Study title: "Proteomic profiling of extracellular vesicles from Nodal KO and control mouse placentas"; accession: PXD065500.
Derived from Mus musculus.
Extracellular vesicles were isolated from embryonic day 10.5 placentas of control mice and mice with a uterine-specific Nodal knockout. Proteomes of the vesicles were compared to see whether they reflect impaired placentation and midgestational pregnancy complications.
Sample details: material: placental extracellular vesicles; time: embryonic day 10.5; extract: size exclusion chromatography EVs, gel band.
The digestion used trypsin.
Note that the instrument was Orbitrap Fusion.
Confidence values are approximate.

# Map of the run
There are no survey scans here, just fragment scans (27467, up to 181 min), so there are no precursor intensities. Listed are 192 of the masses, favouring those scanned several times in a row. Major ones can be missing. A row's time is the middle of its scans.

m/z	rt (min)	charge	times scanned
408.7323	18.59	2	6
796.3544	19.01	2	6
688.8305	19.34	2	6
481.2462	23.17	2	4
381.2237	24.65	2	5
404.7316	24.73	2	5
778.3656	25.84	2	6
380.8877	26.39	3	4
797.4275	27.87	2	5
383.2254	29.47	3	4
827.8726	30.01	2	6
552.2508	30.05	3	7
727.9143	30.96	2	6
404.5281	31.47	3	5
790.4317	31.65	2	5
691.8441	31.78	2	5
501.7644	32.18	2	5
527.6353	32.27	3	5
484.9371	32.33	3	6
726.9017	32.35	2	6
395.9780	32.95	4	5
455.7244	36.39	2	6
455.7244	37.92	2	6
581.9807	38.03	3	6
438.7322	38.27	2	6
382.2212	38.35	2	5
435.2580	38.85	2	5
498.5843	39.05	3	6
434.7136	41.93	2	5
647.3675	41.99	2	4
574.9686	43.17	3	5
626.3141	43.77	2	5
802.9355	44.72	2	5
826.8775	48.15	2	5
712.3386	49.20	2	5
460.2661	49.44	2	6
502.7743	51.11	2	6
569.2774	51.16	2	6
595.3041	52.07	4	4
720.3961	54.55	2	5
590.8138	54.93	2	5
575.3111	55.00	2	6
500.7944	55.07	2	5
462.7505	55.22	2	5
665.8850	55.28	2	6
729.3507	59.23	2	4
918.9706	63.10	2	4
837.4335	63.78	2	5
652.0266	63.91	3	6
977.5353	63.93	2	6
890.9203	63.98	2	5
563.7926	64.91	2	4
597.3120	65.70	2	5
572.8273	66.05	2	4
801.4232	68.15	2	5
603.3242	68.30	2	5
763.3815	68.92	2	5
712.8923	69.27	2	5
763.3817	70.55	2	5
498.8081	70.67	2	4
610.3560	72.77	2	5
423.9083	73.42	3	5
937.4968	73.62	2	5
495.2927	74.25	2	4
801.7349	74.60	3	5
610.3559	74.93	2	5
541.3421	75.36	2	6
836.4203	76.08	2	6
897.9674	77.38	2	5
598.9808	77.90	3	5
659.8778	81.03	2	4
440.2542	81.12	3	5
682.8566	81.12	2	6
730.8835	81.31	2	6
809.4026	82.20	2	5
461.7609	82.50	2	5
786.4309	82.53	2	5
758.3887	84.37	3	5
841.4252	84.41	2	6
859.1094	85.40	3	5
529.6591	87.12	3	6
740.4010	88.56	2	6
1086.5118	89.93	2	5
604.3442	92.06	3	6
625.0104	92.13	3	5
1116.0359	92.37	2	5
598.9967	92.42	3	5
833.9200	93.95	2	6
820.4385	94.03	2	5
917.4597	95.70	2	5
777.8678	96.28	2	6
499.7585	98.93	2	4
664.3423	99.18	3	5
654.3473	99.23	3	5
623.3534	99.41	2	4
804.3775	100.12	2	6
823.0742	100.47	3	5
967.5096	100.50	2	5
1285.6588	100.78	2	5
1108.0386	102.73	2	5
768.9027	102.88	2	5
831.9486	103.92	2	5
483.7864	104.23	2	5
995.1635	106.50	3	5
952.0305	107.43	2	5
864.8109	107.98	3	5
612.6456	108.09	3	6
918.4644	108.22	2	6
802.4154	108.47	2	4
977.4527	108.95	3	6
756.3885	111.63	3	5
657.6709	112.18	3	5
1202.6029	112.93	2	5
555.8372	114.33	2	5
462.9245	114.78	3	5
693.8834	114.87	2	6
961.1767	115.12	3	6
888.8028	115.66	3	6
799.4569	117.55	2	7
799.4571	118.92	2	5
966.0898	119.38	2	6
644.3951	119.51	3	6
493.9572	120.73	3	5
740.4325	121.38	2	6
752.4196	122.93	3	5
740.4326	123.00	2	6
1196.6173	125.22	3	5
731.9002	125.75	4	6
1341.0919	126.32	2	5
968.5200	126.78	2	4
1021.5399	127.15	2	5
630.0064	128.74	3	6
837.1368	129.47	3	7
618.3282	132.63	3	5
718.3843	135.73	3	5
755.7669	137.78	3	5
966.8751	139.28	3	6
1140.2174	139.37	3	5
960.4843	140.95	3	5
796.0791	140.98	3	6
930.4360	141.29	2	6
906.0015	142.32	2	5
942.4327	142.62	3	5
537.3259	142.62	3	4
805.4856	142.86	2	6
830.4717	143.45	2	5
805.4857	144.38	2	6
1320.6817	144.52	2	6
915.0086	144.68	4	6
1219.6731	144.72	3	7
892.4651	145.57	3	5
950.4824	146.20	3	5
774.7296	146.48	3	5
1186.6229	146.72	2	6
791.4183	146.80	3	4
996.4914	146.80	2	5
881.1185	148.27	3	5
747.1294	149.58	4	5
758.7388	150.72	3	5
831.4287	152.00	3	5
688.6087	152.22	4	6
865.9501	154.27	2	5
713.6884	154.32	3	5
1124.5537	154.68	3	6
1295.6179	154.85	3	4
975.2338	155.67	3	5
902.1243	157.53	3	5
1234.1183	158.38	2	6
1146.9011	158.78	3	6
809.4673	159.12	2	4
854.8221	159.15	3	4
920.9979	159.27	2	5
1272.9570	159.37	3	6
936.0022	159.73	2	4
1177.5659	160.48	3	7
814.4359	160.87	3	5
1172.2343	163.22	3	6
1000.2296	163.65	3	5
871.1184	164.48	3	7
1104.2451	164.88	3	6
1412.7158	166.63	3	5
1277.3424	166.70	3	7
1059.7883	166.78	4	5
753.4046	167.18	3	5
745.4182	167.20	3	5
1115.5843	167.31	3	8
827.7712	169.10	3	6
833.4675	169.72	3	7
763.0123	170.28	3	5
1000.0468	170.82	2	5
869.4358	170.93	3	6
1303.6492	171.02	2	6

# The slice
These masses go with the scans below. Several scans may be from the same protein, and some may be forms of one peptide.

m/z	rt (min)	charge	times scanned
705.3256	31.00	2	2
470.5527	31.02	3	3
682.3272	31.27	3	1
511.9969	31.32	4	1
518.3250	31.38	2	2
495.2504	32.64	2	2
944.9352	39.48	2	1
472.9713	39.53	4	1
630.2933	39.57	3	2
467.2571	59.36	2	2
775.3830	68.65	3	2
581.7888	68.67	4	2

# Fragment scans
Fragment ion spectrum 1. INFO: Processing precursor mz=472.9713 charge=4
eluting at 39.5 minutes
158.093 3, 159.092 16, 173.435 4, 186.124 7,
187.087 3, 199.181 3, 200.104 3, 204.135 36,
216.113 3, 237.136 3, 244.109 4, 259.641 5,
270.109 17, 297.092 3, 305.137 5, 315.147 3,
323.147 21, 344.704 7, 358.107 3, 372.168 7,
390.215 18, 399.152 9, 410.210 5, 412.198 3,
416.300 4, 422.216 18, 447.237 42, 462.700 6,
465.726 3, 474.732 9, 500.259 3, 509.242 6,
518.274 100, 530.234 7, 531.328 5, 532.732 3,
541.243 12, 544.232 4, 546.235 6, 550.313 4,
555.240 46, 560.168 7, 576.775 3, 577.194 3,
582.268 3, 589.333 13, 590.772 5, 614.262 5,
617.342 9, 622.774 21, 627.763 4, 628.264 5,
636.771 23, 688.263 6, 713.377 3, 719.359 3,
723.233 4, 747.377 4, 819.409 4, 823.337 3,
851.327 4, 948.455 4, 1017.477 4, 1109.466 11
Proposed peptide: NAHVKPGDEC[+58.0055]YVAGWGK
Probability correct: 90%
Other possibilities: nothing close
Source protein: Granzyme C (Gzmc, P08882)
Peak assignments:
* 158.093 = a2
* 159.092 = imm. W
* 186.124 = y2-H2O
* 204.135 = y2
* 216.113 = internal GW-CO
* 237.136 = internal HV
* 244.109 = internal GW
* 259.641 = y5 2+
* 270.109 = internal PGD
* 305.137 = b3-H2O
* 315.147 = internal AGW
* 323.147 = b3
* 372.168 = internal AGWG
* 390.215 = y3
* 399.152 = internal PGDE
* 410.210 = b8 2+
* 422.216 = b4
* 447.237 = y4
* 462.700 = y8-NH3 2+
* 465.726 = b9-H2O 2+
* 474.732 = b9 2+
* 518.274 = y5
* 546.235 = b10-H2O 2+
* 550.313 = b5
* 555.240 = b10 2+
* 560.168 = internal PGDEC[+58.0055]
* 617.342 = y6
* 627.763 = b11-H2O 2+
* 628.264 = b11-NH3 2+
* 636.771 = b11 2+
* 723.233 = internal PGDEC[+58.0055]Y
* 819.409 = b8
* 948.455 = b9
* 1109.466 = b10

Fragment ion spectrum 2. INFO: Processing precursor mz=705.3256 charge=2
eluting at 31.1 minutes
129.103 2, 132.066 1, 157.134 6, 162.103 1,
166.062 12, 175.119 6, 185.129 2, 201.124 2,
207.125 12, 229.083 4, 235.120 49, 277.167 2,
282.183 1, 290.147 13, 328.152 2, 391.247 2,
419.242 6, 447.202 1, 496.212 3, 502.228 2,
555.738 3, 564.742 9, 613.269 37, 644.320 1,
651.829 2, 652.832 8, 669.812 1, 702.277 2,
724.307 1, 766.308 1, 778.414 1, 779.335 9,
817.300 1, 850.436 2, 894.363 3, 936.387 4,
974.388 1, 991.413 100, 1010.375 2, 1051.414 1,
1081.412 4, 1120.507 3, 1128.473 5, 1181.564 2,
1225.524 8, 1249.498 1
Proposed peptide: AIPHPDYNPDDR
Probability correct: 99%
Other possibilities: nothing close
Source protein: Granzyme C (Gzmc, P08882)
Peak assignments:
* 157.134 = a2
* 175.119 = y1
* 185.129 = b2
* 207.125 = internal PH-CO
* 235.120 = internal PH
* 282.183 = b3
* 290.147 = y2
* 391.247 = a4
* 419.242 = b4
* 447.202 = internal PHPD
* 496.212 = y8 2+
* 502.228 = y4
* 555.738 = y9-H2O 2+
* 564.742 = y9 2+
* 613.269 = y10 2+
* 669.812 = y11 2+
* 702.277 = internal PDYNPD
* 724.307 = internal PHPDYN
* 779.335 = y6
* 894.363 = y7
* 974.388 = y8-NH3
* 991.413 = y8
* 1120.507 = b10
* 1128.473 = y9
* 1225.524 = y10

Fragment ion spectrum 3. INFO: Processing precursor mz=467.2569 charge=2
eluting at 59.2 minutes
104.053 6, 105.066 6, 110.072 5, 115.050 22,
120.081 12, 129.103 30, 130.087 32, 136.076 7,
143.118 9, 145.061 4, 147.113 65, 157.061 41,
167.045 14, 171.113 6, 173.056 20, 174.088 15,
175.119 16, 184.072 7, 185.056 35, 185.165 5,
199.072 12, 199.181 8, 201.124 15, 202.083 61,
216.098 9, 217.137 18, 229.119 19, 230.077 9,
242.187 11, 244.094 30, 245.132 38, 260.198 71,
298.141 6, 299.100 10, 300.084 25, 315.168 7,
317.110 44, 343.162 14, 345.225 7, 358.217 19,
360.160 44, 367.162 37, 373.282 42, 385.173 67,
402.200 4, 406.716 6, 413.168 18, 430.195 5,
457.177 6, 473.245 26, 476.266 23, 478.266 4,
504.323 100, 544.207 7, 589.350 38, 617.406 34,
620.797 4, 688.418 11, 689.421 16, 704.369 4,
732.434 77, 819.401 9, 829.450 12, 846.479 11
Proposed peptide: SNDIMLLK
Probability correct: 99%
Other possibilities: nothing close
Source protein: Granzyme C (Gzmc, P08882) (or a close relative)
Peak assignments:
* 104.053 = imm. M
* 129.103 = y1-H2O
* 130.087 = y1-NH3
* 147.113 = y1
* 174.088 = a2
* 184.072 = b2-H2O
* 185.056 = b2-NH3
* 201.124 = internal DI-CO
* 202.083 = b2
* 217.137 = internal IM-CO
* 229.119 = internal DI
* 230.077 = internal ND
* 242.187 = y2-H2O
* 245.132 = internal IM
* 260.198 = y2
* 299.100 = b3-H2O
* 300.084 = b3-NH3
* 317.110 = b3
* 343.162 = internal NDI
* 358.217 = internal IML
* 360.160 = internal DIM
* 373.282 = y3
* 402.200 = a4
* 413.168 = b4-NH3
* 430.195 = b4
* 473.245 = internal DIML
* 504.323 = y4
* 544.207 = b5-NH3
* 617.406 = y5
* 732.434 = y6
* 829.450 = y7-NH3
* 846.479 = y7

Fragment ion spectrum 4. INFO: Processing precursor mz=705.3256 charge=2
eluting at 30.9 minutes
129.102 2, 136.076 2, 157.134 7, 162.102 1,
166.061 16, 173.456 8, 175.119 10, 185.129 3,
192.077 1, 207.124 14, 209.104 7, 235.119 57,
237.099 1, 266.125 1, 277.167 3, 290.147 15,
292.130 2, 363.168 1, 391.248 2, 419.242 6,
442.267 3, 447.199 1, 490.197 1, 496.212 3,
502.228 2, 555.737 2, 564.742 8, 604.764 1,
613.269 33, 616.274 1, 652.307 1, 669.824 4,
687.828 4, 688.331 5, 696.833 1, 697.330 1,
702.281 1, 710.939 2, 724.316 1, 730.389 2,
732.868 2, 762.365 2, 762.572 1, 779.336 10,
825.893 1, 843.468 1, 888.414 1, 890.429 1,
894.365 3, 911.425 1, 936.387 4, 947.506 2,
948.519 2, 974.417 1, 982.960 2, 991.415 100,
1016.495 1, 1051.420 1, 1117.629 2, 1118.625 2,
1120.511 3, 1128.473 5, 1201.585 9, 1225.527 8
The same precursor as scan 2 and at about the same time. Shared peaks include scan 2's y6, y7, y8, y8 2+, y9, y9 2+, y10 and y10 2+.
Proposed peptide: AIPHPDYNPDDR
Probability correct: 99%
Other possibilities: nothing close
Source protein: Granzyme C (Gzmc, P08882)
Peak assignments:
* 136.076 = imm. Y
* 157.134 = a2
* 175.119 = y1
* 185.129 = b2
* 207.124 = internal PH-CO
* 235.119 = internal PH
* 290.147 = y2
* 391.248 = a4
* 419.242 = b4
* 447.199 = internal PHPD
* 490.197 = internal PDYN
* 496.212 = y8 2+
* 502.228 = y4
* 555.737 = y9-H2O 2+
* 564.742 = y9 2+
* 613.269 = y10 2+
* 616.274 = y5
* 702.281 = internal PDYNPD
* 724.316 = internal PHPDYN
* 779.336 = y6
* 894.365 = y7
* 991.415 = y8
* 1120.511 = b10
* 1128.473 = y9
* 1225.527 = y10

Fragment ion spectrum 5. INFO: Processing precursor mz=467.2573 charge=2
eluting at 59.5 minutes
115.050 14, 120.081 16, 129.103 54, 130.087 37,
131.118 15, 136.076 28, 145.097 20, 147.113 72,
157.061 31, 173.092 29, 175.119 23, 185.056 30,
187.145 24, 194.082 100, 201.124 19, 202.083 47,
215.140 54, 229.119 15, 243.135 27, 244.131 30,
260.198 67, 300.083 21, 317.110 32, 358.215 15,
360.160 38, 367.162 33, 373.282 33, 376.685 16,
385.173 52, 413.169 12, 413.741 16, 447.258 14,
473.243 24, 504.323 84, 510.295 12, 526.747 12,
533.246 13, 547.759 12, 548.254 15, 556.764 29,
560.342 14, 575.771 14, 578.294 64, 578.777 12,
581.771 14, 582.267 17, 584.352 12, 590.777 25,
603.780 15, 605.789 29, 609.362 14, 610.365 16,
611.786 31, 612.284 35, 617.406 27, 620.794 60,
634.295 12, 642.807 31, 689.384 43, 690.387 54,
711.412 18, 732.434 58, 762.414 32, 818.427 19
The same precursor as scan 3 and at about the same time. Recurring here: scan 3's b2, b3, y1, y2, y3, y4, y5 and y6.
Proposed peptide: SNDIMLLK
Probability correct: 99%
Other possibilities: nothing close
Source protein: Granzyme C (Gzmc, P08882) (or a close relative)
Peak assignments:
* 129.103 = y1-H2O
* 130.087 = y1-NH3
* 147.113 = y1
* 185.056 = b2-NH3
* 202.083 = b2
* 260.198 = y2
* 300.083 = b3-NH3
* 317.110 = b3
* 358.215 = internal IML
* 360.160 = internal DIM
* 373.282 = y3
* 413.169 = b4-NH3
* 473.243 = internal DIML
* 504.323 = y4
* 617.406 = y5
* 732.434 = y6

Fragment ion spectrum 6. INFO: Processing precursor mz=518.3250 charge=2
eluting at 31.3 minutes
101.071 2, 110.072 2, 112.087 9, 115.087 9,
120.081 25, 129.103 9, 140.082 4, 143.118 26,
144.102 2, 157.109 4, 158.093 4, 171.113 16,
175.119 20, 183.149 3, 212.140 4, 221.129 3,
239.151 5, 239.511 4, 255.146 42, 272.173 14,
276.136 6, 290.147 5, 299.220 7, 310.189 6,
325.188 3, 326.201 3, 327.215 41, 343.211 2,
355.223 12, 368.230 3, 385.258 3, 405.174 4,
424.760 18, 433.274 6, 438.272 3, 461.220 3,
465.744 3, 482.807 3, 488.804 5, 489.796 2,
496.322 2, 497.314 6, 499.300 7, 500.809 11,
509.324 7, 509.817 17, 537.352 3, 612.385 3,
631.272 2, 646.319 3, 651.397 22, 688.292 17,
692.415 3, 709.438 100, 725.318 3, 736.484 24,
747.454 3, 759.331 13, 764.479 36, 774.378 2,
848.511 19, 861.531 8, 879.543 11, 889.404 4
Proposed peptide: AVRPLNLPR
Probability correct: 99%
Other possibilities: nothing close
Source protein: Granzyme C (Gzmc, P08882) (or a close relative)
Peak assignments:
* 112.087 = imm. R-NH3
* 143.118 = a2
* 157.109 = y1-H2O
* 158.093 = y1-NH3
* 171.113 = b2
* 175.119 = y1
* 255.146 = y2-NH3
* 272.173 = y2
* 299.220 = a3
* 310.189 = b3-NH3
* 325.188 = internal PLN
* 326.201 = b6 2+
* 327.215 = b3
* 355.223 = y6 2+
* 368.230 = y3-NH3
* 385.258 = y3
* 424.760 = y7-NH3 2+
* 433.274 = y7 2+
* 438.272 = internal PLNL
* 482.807 = y8 2+
* 499.300 = y4
* 509.324 = p-H2O 2+
* 509.817 = p-NH3 2+
* 537.352 = b5
* 612.385 = y5
* 651.397 = b6
* 692.415 = y6-NH3
* 709.438 = y6
* 736.484 = a7
* 747.454 = b7-NH3
* 764.479 = b7
* 848.511 = y7-NH3
* 861.531 = b8

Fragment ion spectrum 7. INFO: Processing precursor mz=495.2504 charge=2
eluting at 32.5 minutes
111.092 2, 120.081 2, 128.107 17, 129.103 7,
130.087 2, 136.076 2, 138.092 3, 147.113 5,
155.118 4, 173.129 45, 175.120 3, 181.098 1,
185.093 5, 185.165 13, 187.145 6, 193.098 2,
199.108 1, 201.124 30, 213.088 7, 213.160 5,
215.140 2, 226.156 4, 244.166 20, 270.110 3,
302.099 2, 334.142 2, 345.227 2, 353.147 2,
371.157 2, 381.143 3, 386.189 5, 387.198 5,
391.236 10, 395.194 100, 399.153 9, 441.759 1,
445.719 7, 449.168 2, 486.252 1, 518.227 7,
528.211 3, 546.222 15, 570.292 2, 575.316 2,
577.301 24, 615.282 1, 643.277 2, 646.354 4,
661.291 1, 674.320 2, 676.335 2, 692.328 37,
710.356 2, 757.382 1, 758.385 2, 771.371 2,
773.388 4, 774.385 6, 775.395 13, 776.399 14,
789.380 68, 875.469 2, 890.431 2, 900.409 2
Proposed peptide: VTPDGEFPK
Probability correct: 99%
Other possibilities: nothing close
Source protein: Granzyme C (Gzmc, P08882)
Peak assignments:
* 120.081 = imm. F
* 129.103 = y1-H2O
* 130.087 = y1-NH3
* 147.113 = y1
* 173.129 = a2
* 181.098 = internal TP-H2O
* 185.093 = internal PD-CO
* 199.108 = internal TP
* 201.124 = b2
* 213.088 = internal PD
* 226.156 = y2-H2O
* 244.166 = y2
* 270.110 = internal PDG
* 302.099 = internal DGE
* 334.142 = internal GEF
* 371.157 = internal TPDG
* 386.189 = y7-H2O 2+
* 391.236 = y3
* 395.194 = y7 2+
* 399.153 = internal PDGE
* 445.719 = y8 2+
* 449.168 = internal DGEF
* 486.252 = p-H2O 2+
* 546.222 = internal PDGEF
* 577.301 = y5
* 643.277 = internal PDGEFP
* 674.320 = y6-H2O
* 692.328 = y6
* 771.371 = y7-H2O
* 789.380 = y7
* 890.431 = y8
Likely co-fragmented peptide: LVEATEGLR [z=2] - y1 175.120, b2 213.160, y3 345.227, y5 575.316, y6 646.354, y7 775.395

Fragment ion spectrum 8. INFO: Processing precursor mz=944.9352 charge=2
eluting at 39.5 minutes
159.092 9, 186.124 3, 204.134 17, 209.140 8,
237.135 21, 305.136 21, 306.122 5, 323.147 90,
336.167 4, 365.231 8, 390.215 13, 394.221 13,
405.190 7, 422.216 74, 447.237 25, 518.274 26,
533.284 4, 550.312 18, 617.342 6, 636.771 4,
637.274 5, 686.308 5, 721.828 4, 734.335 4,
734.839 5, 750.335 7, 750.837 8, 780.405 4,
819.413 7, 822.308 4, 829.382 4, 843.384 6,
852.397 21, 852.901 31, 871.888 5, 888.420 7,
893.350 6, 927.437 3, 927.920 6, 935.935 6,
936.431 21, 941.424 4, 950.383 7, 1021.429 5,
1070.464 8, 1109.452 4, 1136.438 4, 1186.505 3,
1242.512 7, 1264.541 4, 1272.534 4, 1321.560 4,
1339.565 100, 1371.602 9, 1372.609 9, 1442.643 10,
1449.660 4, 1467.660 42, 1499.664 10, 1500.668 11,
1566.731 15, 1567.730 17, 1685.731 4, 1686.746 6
The same neutral mass as scan 1, at another charge and at about the same time. The peaks in common include scan 1's b5, b8, b11 2+, y2, y3, y4, y5 and y6.
Proposed peptide: NAHVKPGDEC[+58.0055]YVAGWGK
Probability correct: 90%
Other possibilities: nothing close
Source protein: Granzyme C (Gzmc, P08882)
Peak assignments:
* 159.092 = imm. W
* 186.124 = y2-H2O
* 204.134 = y2
* 209.140 = internal HV-CO
* 237.135 = internal HV
* 305.136 = b3-H2O
* 306.122 = b3-NH3
* 323.147 = b3
* 365.231 = internal HVK
* 390.215 = y3
* 394.221 = a4
* 405.190 = b4-NH3
* 422.216 = b4
* 447.237 = y4
* 518.274 = y5
* 533.284 = b5-NH3
* 550.312 = b5
* 617.342 = y6
* 636.771 = b11 2+
* 637.274 = b11 2+ M+1
* 686.308 = b12 2+
* 721.828 = b13 2+
* 734.335 = y13 2+
* 734.839 = y13 2+ M+1
* 750.335 = b14 2+
* 750.837 = b14 2+ M+1
* 780.405 = y7
* 819.413 = b8
* 852.397 = y15 2+
* 852.901 = y15 2+ M+1
* 871.888 = b16 2+
* 935.935 = p-H2O 2+
* 936.431 = p-NH3 2+
* 941.424 = y8
* 1070.464 = y9
* 1242.512 = y11
* 1272.534 = b11
* 1321.560 = y12-H2O
* 1339.565 = y12
* 1371.602 = b12
* 1372.609 = b12 M+1
* 1442.643 = b13
* 1449.660 = y13-H2O
* 1467.660 = y13
* 1499.664 = b14
* 1500.668 = b14 M+1
* 1566.731 = y14
* 1567.730 = y14 M+1
* 1685.731 = b15
* 1686.746 = b15 M+1

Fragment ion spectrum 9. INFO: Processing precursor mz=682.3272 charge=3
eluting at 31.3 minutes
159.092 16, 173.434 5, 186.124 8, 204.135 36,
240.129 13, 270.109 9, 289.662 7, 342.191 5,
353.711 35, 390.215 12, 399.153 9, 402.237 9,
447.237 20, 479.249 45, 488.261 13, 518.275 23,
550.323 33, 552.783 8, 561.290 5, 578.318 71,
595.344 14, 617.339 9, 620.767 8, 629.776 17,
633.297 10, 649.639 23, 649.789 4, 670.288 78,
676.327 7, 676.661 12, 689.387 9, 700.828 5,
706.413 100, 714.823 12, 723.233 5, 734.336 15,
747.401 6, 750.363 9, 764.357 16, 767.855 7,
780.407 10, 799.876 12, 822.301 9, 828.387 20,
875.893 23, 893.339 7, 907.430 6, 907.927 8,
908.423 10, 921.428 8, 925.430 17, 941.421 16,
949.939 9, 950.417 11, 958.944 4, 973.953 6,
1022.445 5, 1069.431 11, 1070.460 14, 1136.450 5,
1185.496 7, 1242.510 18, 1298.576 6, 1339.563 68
Against scan 1, this peptide measures about 156.10 Da heavier. The peaks in common include that scan's y2, y3, y4, y5 and y6. Moved by the same mass, divided by the ion's charge: that scan's b3 to 479.249 (b4 here), b4 to 578.318 (b5 here), b5 to 706.413 (b6 here), b8 2+ to 488.261 (b9 2+ here), b9 2+ to 552.783 (b10 2+ here).
Proposed peptide: RNAHVKPGDEC[+58.0055]YVAGWGK
Probability correct: 90%
Other possibilities: nothing close
Source protein: Granzyme C (Gzmc, P08882)
Peak assignments:
* 159.092 = imm. W
* 186.124 = y2-H2O
* 204.135 = y2
* 240.129 = b4 2+
* 270.109 = internal PGD
* 289.662 = b5 2+
* 342.191 = b3
* 353.711 = b6 2+
* 390.215 = y3
* 399.153 = internal PGDE
* 402.237 = b7 2+
* 447.237 = y4
* 479.249 = b4
* 488.261 = b9 2+
* 518.275 = y5
* 550.323 = a5
* 552.783 = b10 2+
* 561.290 = b5-NH3
* 578.318 = b5
* 617.339 = y6
* 633.297 = b11 2+
* 670.288 = y12 2+
* 676.327 = p-H2O 3+
* 676.661 = p-NH3 3+
* 689.387 = b6-NH3
* 706.413 = b6
* 714.823 = b12 2+
* 723.233 = internal PGDEC[+58.0055]Y
* 734.336 = y13 2+
* 764.357 = b13 2+
* 780.407 = y7
* 799.876 = b14 2+
* 828.387 = b15 2+
* 921.428 = b16 2+
* 941.421 = y8
* 949.939 = b17 2+
* 1070.460 = y9
* 1185.496 = y10
* 1242.510 = y11
* 1339.563 = y12

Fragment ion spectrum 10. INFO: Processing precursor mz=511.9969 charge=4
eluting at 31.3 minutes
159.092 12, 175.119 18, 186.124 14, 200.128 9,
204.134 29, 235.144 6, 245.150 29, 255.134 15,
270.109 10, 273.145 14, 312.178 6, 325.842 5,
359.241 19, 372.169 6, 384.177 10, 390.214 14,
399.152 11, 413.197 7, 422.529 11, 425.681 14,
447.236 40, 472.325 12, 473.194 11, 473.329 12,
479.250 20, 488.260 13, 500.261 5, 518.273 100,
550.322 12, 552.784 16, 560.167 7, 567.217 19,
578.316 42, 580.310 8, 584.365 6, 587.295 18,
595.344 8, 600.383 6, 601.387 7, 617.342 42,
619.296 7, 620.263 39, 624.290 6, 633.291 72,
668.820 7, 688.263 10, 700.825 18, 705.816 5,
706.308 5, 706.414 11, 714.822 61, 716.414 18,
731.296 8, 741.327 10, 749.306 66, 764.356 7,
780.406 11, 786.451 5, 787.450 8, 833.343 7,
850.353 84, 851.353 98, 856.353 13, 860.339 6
The same neutral mass as scan 9, in a different charge state and at about the same time. The peaks in common include that scan's b12 2+, b13 2+, y2, y3, y4, y5, y6 and y7.
Proposed peptide: RNAHVKPGDEC[+58.0055]YVAGWGK
Probability correct: 90%
Other possibilities: nothing close
Source protein: Granzyme C (Gzmc, P08882)
Peak assignments:
* 159.092 = imm. W
* 186.124 = y2-H2O
* 204.134 = y2
* 270.109 = internal PGD
* 325.842 = b9 3+
* 372.169 = internal AGWG
* 390.214 = y3
* 399.152 = internal PGDE
* 422.529 = b11 3+
* 447.236 = y4
* 479.250 = b4
* 488.260 = b9 2+
* 518.273 = y5
* 550.322 = a5
* 552.784 = b10 2+
* 560.167 = internal PGDEC[+58.0055]
* 578.316 = b5
* 617.342 = y6
* 624.290 = b11-H2O 2+
* 633.291 = b11 2+
* 705.816 = b12-H2O 2+
* 706.308 = b12-NH3 2+
* 706.414 = b6
* 714.822 = b12 2+
* 764.356 = b13 2+
* 780.406 = y7

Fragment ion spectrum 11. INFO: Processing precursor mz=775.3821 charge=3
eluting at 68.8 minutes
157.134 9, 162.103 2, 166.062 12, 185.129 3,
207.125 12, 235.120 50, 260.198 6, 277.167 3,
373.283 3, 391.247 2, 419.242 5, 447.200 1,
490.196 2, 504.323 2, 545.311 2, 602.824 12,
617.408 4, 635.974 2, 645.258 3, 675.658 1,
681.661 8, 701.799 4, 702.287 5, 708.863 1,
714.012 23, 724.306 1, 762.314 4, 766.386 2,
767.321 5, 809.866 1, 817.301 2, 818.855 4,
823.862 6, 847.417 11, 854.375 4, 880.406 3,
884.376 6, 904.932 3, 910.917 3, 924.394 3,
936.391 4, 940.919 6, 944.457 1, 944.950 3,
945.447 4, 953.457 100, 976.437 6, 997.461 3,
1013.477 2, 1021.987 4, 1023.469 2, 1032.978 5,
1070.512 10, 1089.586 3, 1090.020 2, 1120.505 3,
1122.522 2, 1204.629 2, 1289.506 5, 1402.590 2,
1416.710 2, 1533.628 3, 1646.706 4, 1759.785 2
Compared with scan 2, this peptide measures about 914.49 Da heavier. Shared peaks include that scan's b2, b4 and b10. Moved by the same mass, divided by the ion's charge: that scan's y2 to 1204.629 (y10 here), y4 to 1416.710 (y12 here), y8 2+ to 953.457 (y16 2+ here), y9 2+ to 1021.987 (y17 2+ here), y10 2+ to 1070.512 (y18 2+ here).
Proposed peptide: AIPHPDYNPDDRSNDIMLLK
Probability correct: 99%
Other possibilities: nothing close
Source protein: Granzyme C (Gzmc, P08882)
Peak assignments:
* 157.134 = a2
* 185.129 = b2
* 207.125 = internal PH-CO
* 235.120 = internal PH
* 260.198 = y2
* 373.283 = y3
* 391.247 = a4
* 419.242 = b4
* 447.200 = internal PHPD
* 490.196 = internal PDYN
* 504.323 = y4
* 545.311 = y9 2+
* 602.824 = y10 2+
* 617.408 = y5
* 681.661 = y17 3+
* 708.863 = y12 2+
* 714.012 = y18 3+
* 724.306 = internal PHPDYN
* 847.417 = y14 2+
* 854.375 = b15 2+
* 904.932 = y15 2+
* 910.917 = b16 2+
* 944.457 = y16-H2O 2+
* 944.950 = y16-NH3 2+
* 945.447 = y16-NH3 2+ M+1
* 953.457 = y16 2+
* 976.437 = b17 2+
* 1013.477 = y17-NH3 2+
* 1021.987 = y17 2+
* 1032.978 = b18 2+
* 1070.512 = y18 2+
* 1120.505 = b10
* 1204.629 = y10
* 1416.710 = y12

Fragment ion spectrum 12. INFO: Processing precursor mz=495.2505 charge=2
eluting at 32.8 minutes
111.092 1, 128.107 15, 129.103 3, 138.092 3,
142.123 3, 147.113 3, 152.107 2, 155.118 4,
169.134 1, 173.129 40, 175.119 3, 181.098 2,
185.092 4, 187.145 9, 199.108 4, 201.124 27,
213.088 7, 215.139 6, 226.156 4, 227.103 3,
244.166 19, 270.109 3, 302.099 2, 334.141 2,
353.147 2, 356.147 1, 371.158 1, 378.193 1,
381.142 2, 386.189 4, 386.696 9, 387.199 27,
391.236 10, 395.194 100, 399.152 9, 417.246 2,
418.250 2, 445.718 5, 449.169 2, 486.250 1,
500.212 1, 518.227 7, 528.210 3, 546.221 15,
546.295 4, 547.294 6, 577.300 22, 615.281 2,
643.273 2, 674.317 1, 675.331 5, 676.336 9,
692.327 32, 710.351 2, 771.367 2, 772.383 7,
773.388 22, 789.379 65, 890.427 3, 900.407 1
The same precursor as scan 7 and at about the same time. Recurring here: scan 7's y2, y3, y5, y6, y7, y7 2+, y8 and y8 2+.
Proposed peptide: VTPDGEFPK
Probability correct: 99%
Other possibilities: nothing close
Source protein: Granzyme C (Gzmc, P08882)
Peak assignments:
* 129.103 = y1-H2O
* 147.113 = y1
* 173.129 = a2
* 181.098 = internal TP-H2O
* 185.092 = internal PD-CO
* 199.108 = internal TP
* 201.124 = b2
* 213.088 = internal PD
* 226.156 = y2-H2O
* 244.166 = y2
* 270.109 = internal PDG
* 302.099 = internal DGE
* 334.141 = internal GEF
* 371.158 = internal TPDG
* 386.189 = y7-H2O 2+
* 391.236 = y3
* 395.194 = y7 2+
* 399.152 = internal PDGE
* 445.718 = y8 2+
* 449.169 = internal DGEF
* 486.250 = p-H2O 2+
* 546.221 = internal PDGEF
* 577.300 = y5
* 643.273 = internal PDGEFP
* 674.317 = y6-H2O
* 692.327 = y6
* 771.367 = y7-H2O
* 789.379 = y7
* 890.427 = y8
Likely co-fragmented peptide: LTPEEIER [z=2] - y1 175.119, b2 215.139, y3 417.246, y4 546.295, y5 675.331, y6 772.383

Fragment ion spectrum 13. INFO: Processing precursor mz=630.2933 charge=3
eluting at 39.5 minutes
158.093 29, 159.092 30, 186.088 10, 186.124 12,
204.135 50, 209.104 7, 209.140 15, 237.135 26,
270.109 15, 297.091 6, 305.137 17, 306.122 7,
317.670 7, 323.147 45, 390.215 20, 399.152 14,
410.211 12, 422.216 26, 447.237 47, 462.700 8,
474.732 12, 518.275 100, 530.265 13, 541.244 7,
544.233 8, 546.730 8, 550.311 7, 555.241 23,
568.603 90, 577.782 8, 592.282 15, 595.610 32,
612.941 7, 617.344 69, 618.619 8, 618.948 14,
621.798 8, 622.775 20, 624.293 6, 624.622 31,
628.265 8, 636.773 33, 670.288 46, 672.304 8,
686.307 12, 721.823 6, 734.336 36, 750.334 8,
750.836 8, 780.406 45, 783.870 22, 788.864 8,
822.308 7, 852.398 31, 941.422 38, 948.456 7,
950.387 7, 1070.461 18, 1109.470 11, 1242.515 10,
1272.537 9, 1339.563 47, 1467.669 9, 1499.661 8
The same neutral mass as scan 1, in a different charge state and at about the same time. Recurring here: that scan's b10, b10 2+, b11 2+, y2, y3, y4, y5 and y6.
Proposed peptide: NAHVKPGDEC[+58.0055]YVAGWGK
Probability correct: 90%
Other possibilities: nothing close
Source protein: Granzyme C (Gzmc, P08882)
Peak assignments:
* 158.093 = a2
* 159.092 = imm. W
* 186.088 = b2
* 186.124 = y2-H2O
* 204.135 = y2
* 209.104 = internal AH
* 209.140 = internal HV-CO
* 237.135 = internal HV
* 270.109 = internal PGD
* 305.137 = b3-H2O
* 306.122 = b3-NH3
* 323.147 = b3
* 390.215 = y3
* 399.152 = internal PGDE
* 410.211 = b8 2+
* 422.216 = b4
* 447.237 = y4
* 462.700 = y8-NH3 2+
* 474.732 = b9 2+
* 518.275 = y5
* 546.730 = b10-NH3 2+
* 550.311 = b5
* 555.241 = b10 2+
* 568.603 = y15 3+
* 592.282 = y16 3+
* 617.344 = y6
* 624.293 = p-H2O 3+
* 624.622 = p-NH3 3+
* 628.265 = b11-NH3 2+
* 636.773 = b11 2+
* 670.288 = y12 2+
* 686.307 = b12 2+
* 721.823 = b13 2+
* 734.336 = y13 2+
* 750.334 = b14 2+
* 750.836 = b14 2+ M+1
* 780.406 = y7
* 783.870 = y14 2+
* 852.398 = y15 2+
* 941.422 = y8
* 948.456 = b9
* 1070.461 = y9
* 1109.470 = b10
* 1242.515 = y11
* 1272.537 = b11
* 1339.563 = y12
* 1467.669 = y13
* 1499.661 = b14

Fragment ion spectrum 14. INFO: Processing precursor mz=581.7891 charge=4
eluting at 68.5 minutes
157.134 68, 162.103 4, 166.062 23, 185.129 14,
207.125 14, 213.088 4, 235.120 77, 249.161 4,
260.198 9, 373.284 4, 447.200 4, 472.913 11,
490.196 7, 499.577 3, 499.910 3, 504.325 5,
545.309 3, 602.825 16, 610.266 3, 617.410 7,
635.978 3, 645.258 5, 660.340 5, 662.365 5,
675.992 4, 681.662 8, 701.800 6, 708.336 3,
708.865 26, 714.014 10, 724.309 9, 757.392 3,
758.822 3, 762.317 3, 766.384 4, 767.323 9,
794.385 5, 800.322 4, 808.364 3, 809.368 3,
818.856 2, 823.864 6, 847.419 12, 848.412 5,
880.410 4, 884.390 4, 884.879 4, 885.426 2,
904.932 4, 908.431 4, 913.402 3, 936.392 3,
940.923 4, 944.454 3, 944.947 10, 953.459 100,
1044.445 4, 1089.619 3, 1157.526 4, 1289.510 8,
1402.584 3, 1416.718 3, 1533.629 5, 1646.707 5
Same neutral mass as scan 11, in a different charge state and at about the same time. The peaks in common include that scan's y10 2+, y12, y12 2+, y14 2+, y15 2+, y16 2+, y17 3+ and y18 3+.
Proposed peptide: AIPHPDYNPDDRSNDIMLLK
Probability correct: 99%
Other possibilities: nothing close
Source protein: Granzyme C (Gzmc, P08882)
Peak assignments:
* 157.134 = a2
* 185.129 = b2
* 207.125 = internal PH-CO
* 213.088 = internal PD
* 235.120 = internal PH
* 260.198 = y2
* 373.284 = y3
* 447.200 = internal PHPD
* 472.913 = y12 3+
* 490.196 = internal PDYN
* 504.325 = y4
* 545.309 = y9 2+
* 602.825 = y10 2+
* 610.266 = internal PHPDY
* 617.410 = y5
* 635.978 = y16 3+
* 660.340 = y11 2+
* 681.662 = y17 3+
* 708.865 = y12 2+
* 714.014 = y18 3+
* 724.309 = internal PHPDYN
* 766.384 = a7
* 794.385 = b7
* 847.419 = y14 2+
* 904.932 = y15 2+
* 908.431 = b8
* 944.454 = y16-H2O 2+
* 944.947 = y16-NH3 2+
* 953.459 = y16 2+
* 1089.619 = y9
* 1416.718 = y12

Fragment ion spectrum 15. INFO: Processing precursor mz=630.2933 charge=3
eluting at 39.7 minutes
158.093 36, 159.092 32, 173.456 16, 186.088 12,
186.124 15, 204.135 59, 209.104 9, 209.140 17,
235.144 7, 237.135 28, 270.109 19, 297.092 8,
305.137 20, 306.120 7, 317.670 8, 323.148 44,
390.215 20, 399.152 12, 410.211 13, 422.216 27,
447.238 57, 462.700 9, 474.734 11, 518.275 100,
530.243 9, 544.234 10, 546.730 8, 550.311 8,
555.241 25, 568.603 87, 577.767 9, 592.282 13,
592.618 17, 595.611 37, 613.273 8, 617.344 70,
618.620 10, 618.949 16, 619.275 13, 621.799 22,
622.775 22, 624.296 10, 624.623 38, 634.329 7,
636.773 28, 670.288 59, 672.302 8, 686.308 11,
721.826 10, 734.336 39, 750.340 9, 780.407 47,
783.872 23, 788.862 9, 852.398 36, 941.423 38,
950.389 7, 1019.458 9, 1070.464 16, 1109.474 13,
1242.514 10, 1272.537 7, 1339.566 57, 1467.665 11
Same precursor as scan 13 and at about the same time. The peaks in common include that scan's y12, y12 2+, y13, y13 2+, y14 2+, y15 2+, y15 3+ and y16 3+.
Proposed peptide: NAHVKPGDEC[+58.0055]YVAGWGK
Probability correct: 90%
Other possibilities: nothing close
Source protein: Granzyme C (Gzmc, P08882)
Peak assignments:
* 158.093 = a2
* 159.092 = imm. W
* 186.088 = b2
* 186.124 = y2-H2O
* 204.135 = y2
* 209.104 = internal AH
* 209.140 = internal HV-CO
* 237.135 = internal HV
* 270.109 = internal PGD
* 305.137 = b3-H2O
* 306.120 = b3-NH3
* 323.148 = b3
* 390.215 = y3
* 399.152 = internal PGDE
* 410.211 = b8 2+
* 422.216 = b4
* 447.238 = y4
* 462.700 = y8-NH3 2+
* 474.734 = b9 2+
* 518.275 = y5
* 546.730 = b10-NH3 2+
* 550.311 = b5
* 555.241 = b10 2+
* 568.603 = y15 3+
* 592.282 = y16 3+
* 592.618 = y16 3+ M+1
* 617.344 = y6
* 624.296 = p-H2O 3+
* 624.623 = p-NH3 3+
* 636.773 = b11 2+
* 670.288 = y12 2+
* 686.308 = b12 2+
* 721.826 = b13 2+
* 734.336 = y13 2+
* 750.340 = b14 2+
* 780.407 = y7
* 783.872 = y14 2+
* 852.398 = y15 2+
* 941.423 = y8
* 1070.464 = y9
* 1109.474 = b10
* 1242.514 = y11
* 1272.537 = b11
* 1339.566 = y12
* 1467.665 = y13

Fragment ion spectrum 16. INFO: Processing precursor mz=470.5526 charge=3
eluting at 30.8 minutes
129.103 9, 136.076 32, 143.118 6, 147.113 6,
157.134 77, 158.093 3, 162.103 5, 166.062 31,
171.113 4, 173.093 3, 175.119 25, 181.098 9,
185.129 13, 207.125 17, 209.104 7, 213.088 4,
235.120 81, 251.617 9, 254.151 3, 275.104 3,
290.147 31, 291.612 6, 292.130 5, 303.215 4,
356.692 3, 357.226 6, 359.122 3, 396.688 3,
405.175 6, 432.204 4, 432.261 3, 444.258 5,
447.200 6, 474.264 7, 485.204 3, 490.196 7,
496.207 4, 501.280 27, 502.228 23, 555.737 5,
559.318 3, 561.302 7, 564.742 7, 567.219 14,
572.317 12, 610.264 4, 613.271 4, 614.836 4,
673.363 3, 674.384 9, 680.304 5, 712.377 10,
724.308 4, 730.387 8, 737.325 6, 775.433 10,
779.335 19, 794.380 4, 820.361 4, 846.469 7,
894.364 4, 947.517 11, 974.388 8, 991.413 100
The same neutral mass as scan 2, at another charge and at about the same time. Recurring here: that scan's y2, y4, y6, y7, y8, y8 2+, y9 2+ and y10 2+.
Proposed peptide: AIPHPDYNPDDR
Probability correct: 99%
Other possibilities: nothing close
Source protein: Granzyme C (Gzmc, P08882)
Peak assignments:
* 136.076 = imm. Y
* 157.134 = a2
* 158.093 = y1-NH3
* 175.119 = y1
* 185.129 = b2
* 207.125 = internal PH-CO
* 213.088 = internal PD
* 235.120 = internal PH
* 251.617 = y4 2+
* 290.147 = y2
* 405.175 = y3
* 447.200 = internal PHPD
* 485.204 = y4-NH3
* 490.196 = internal PDYN
* 496.207 = y8 2+
* 502.228 = y4
* 555.737 = y9-H2O 2+
* 564.742 = y9 2+
* 610.264 = internal PHPDY
* 613.271 = y10 2+
* 724.308 = internal PHPDYN
* 779.335 = y6
* 794.380 = b7
* 894.364 = y7
* 974.388 = y8-NH3
* 991.413 = y8

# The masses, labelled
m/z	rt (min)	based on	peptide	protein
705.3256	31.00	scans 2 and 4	AIPHPDYNPDDR	Gzmc
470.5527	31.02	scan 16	AIPHPDYNPDDR	Gzmc
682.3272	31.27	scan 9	RNAHVKPGDEC[+58.0055]YVAGWGK	Gzmc
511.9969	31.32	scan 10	RNAHVKPGDEC[+58.0055]YVAGWGK	Gzmc
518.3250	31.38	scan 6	AVRPLNLPR	Gzmc (or a close relative)
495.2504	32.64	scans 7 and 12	VTPDGEFPK	Gzmc
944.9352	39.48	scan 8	NAHVKPGDEC[+58.0055]YVAGWGK	Gzmc
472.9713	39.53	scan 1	NAHVKPGDEC[+58.0055]YVAGWGK	Gzmc
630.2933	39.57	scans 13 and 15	NAHVKPGDEC[+58.0055]YVAGWGK	Gzmc
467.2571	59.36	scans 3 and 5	SNDIMLLK	Gzmc (or a close relative)
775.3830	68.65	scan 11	AIPHPDYNPDDRSNDIMLLK	Gzmc
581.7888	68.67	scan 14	AIPHPDYNPDDRSNDIMLLK	Gzmc

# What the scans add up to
- Scans 1, 2, 3, 4, 5, 6, 7, 8, 9, 10, 11, 12, 13, 14, 15 and 16: 7 peptides of Granzyme C (Gzmc, P08882). These scans cover residues 95-114 and 124-159 of its 248 residues. 2 of the peptides could also come from a close relative.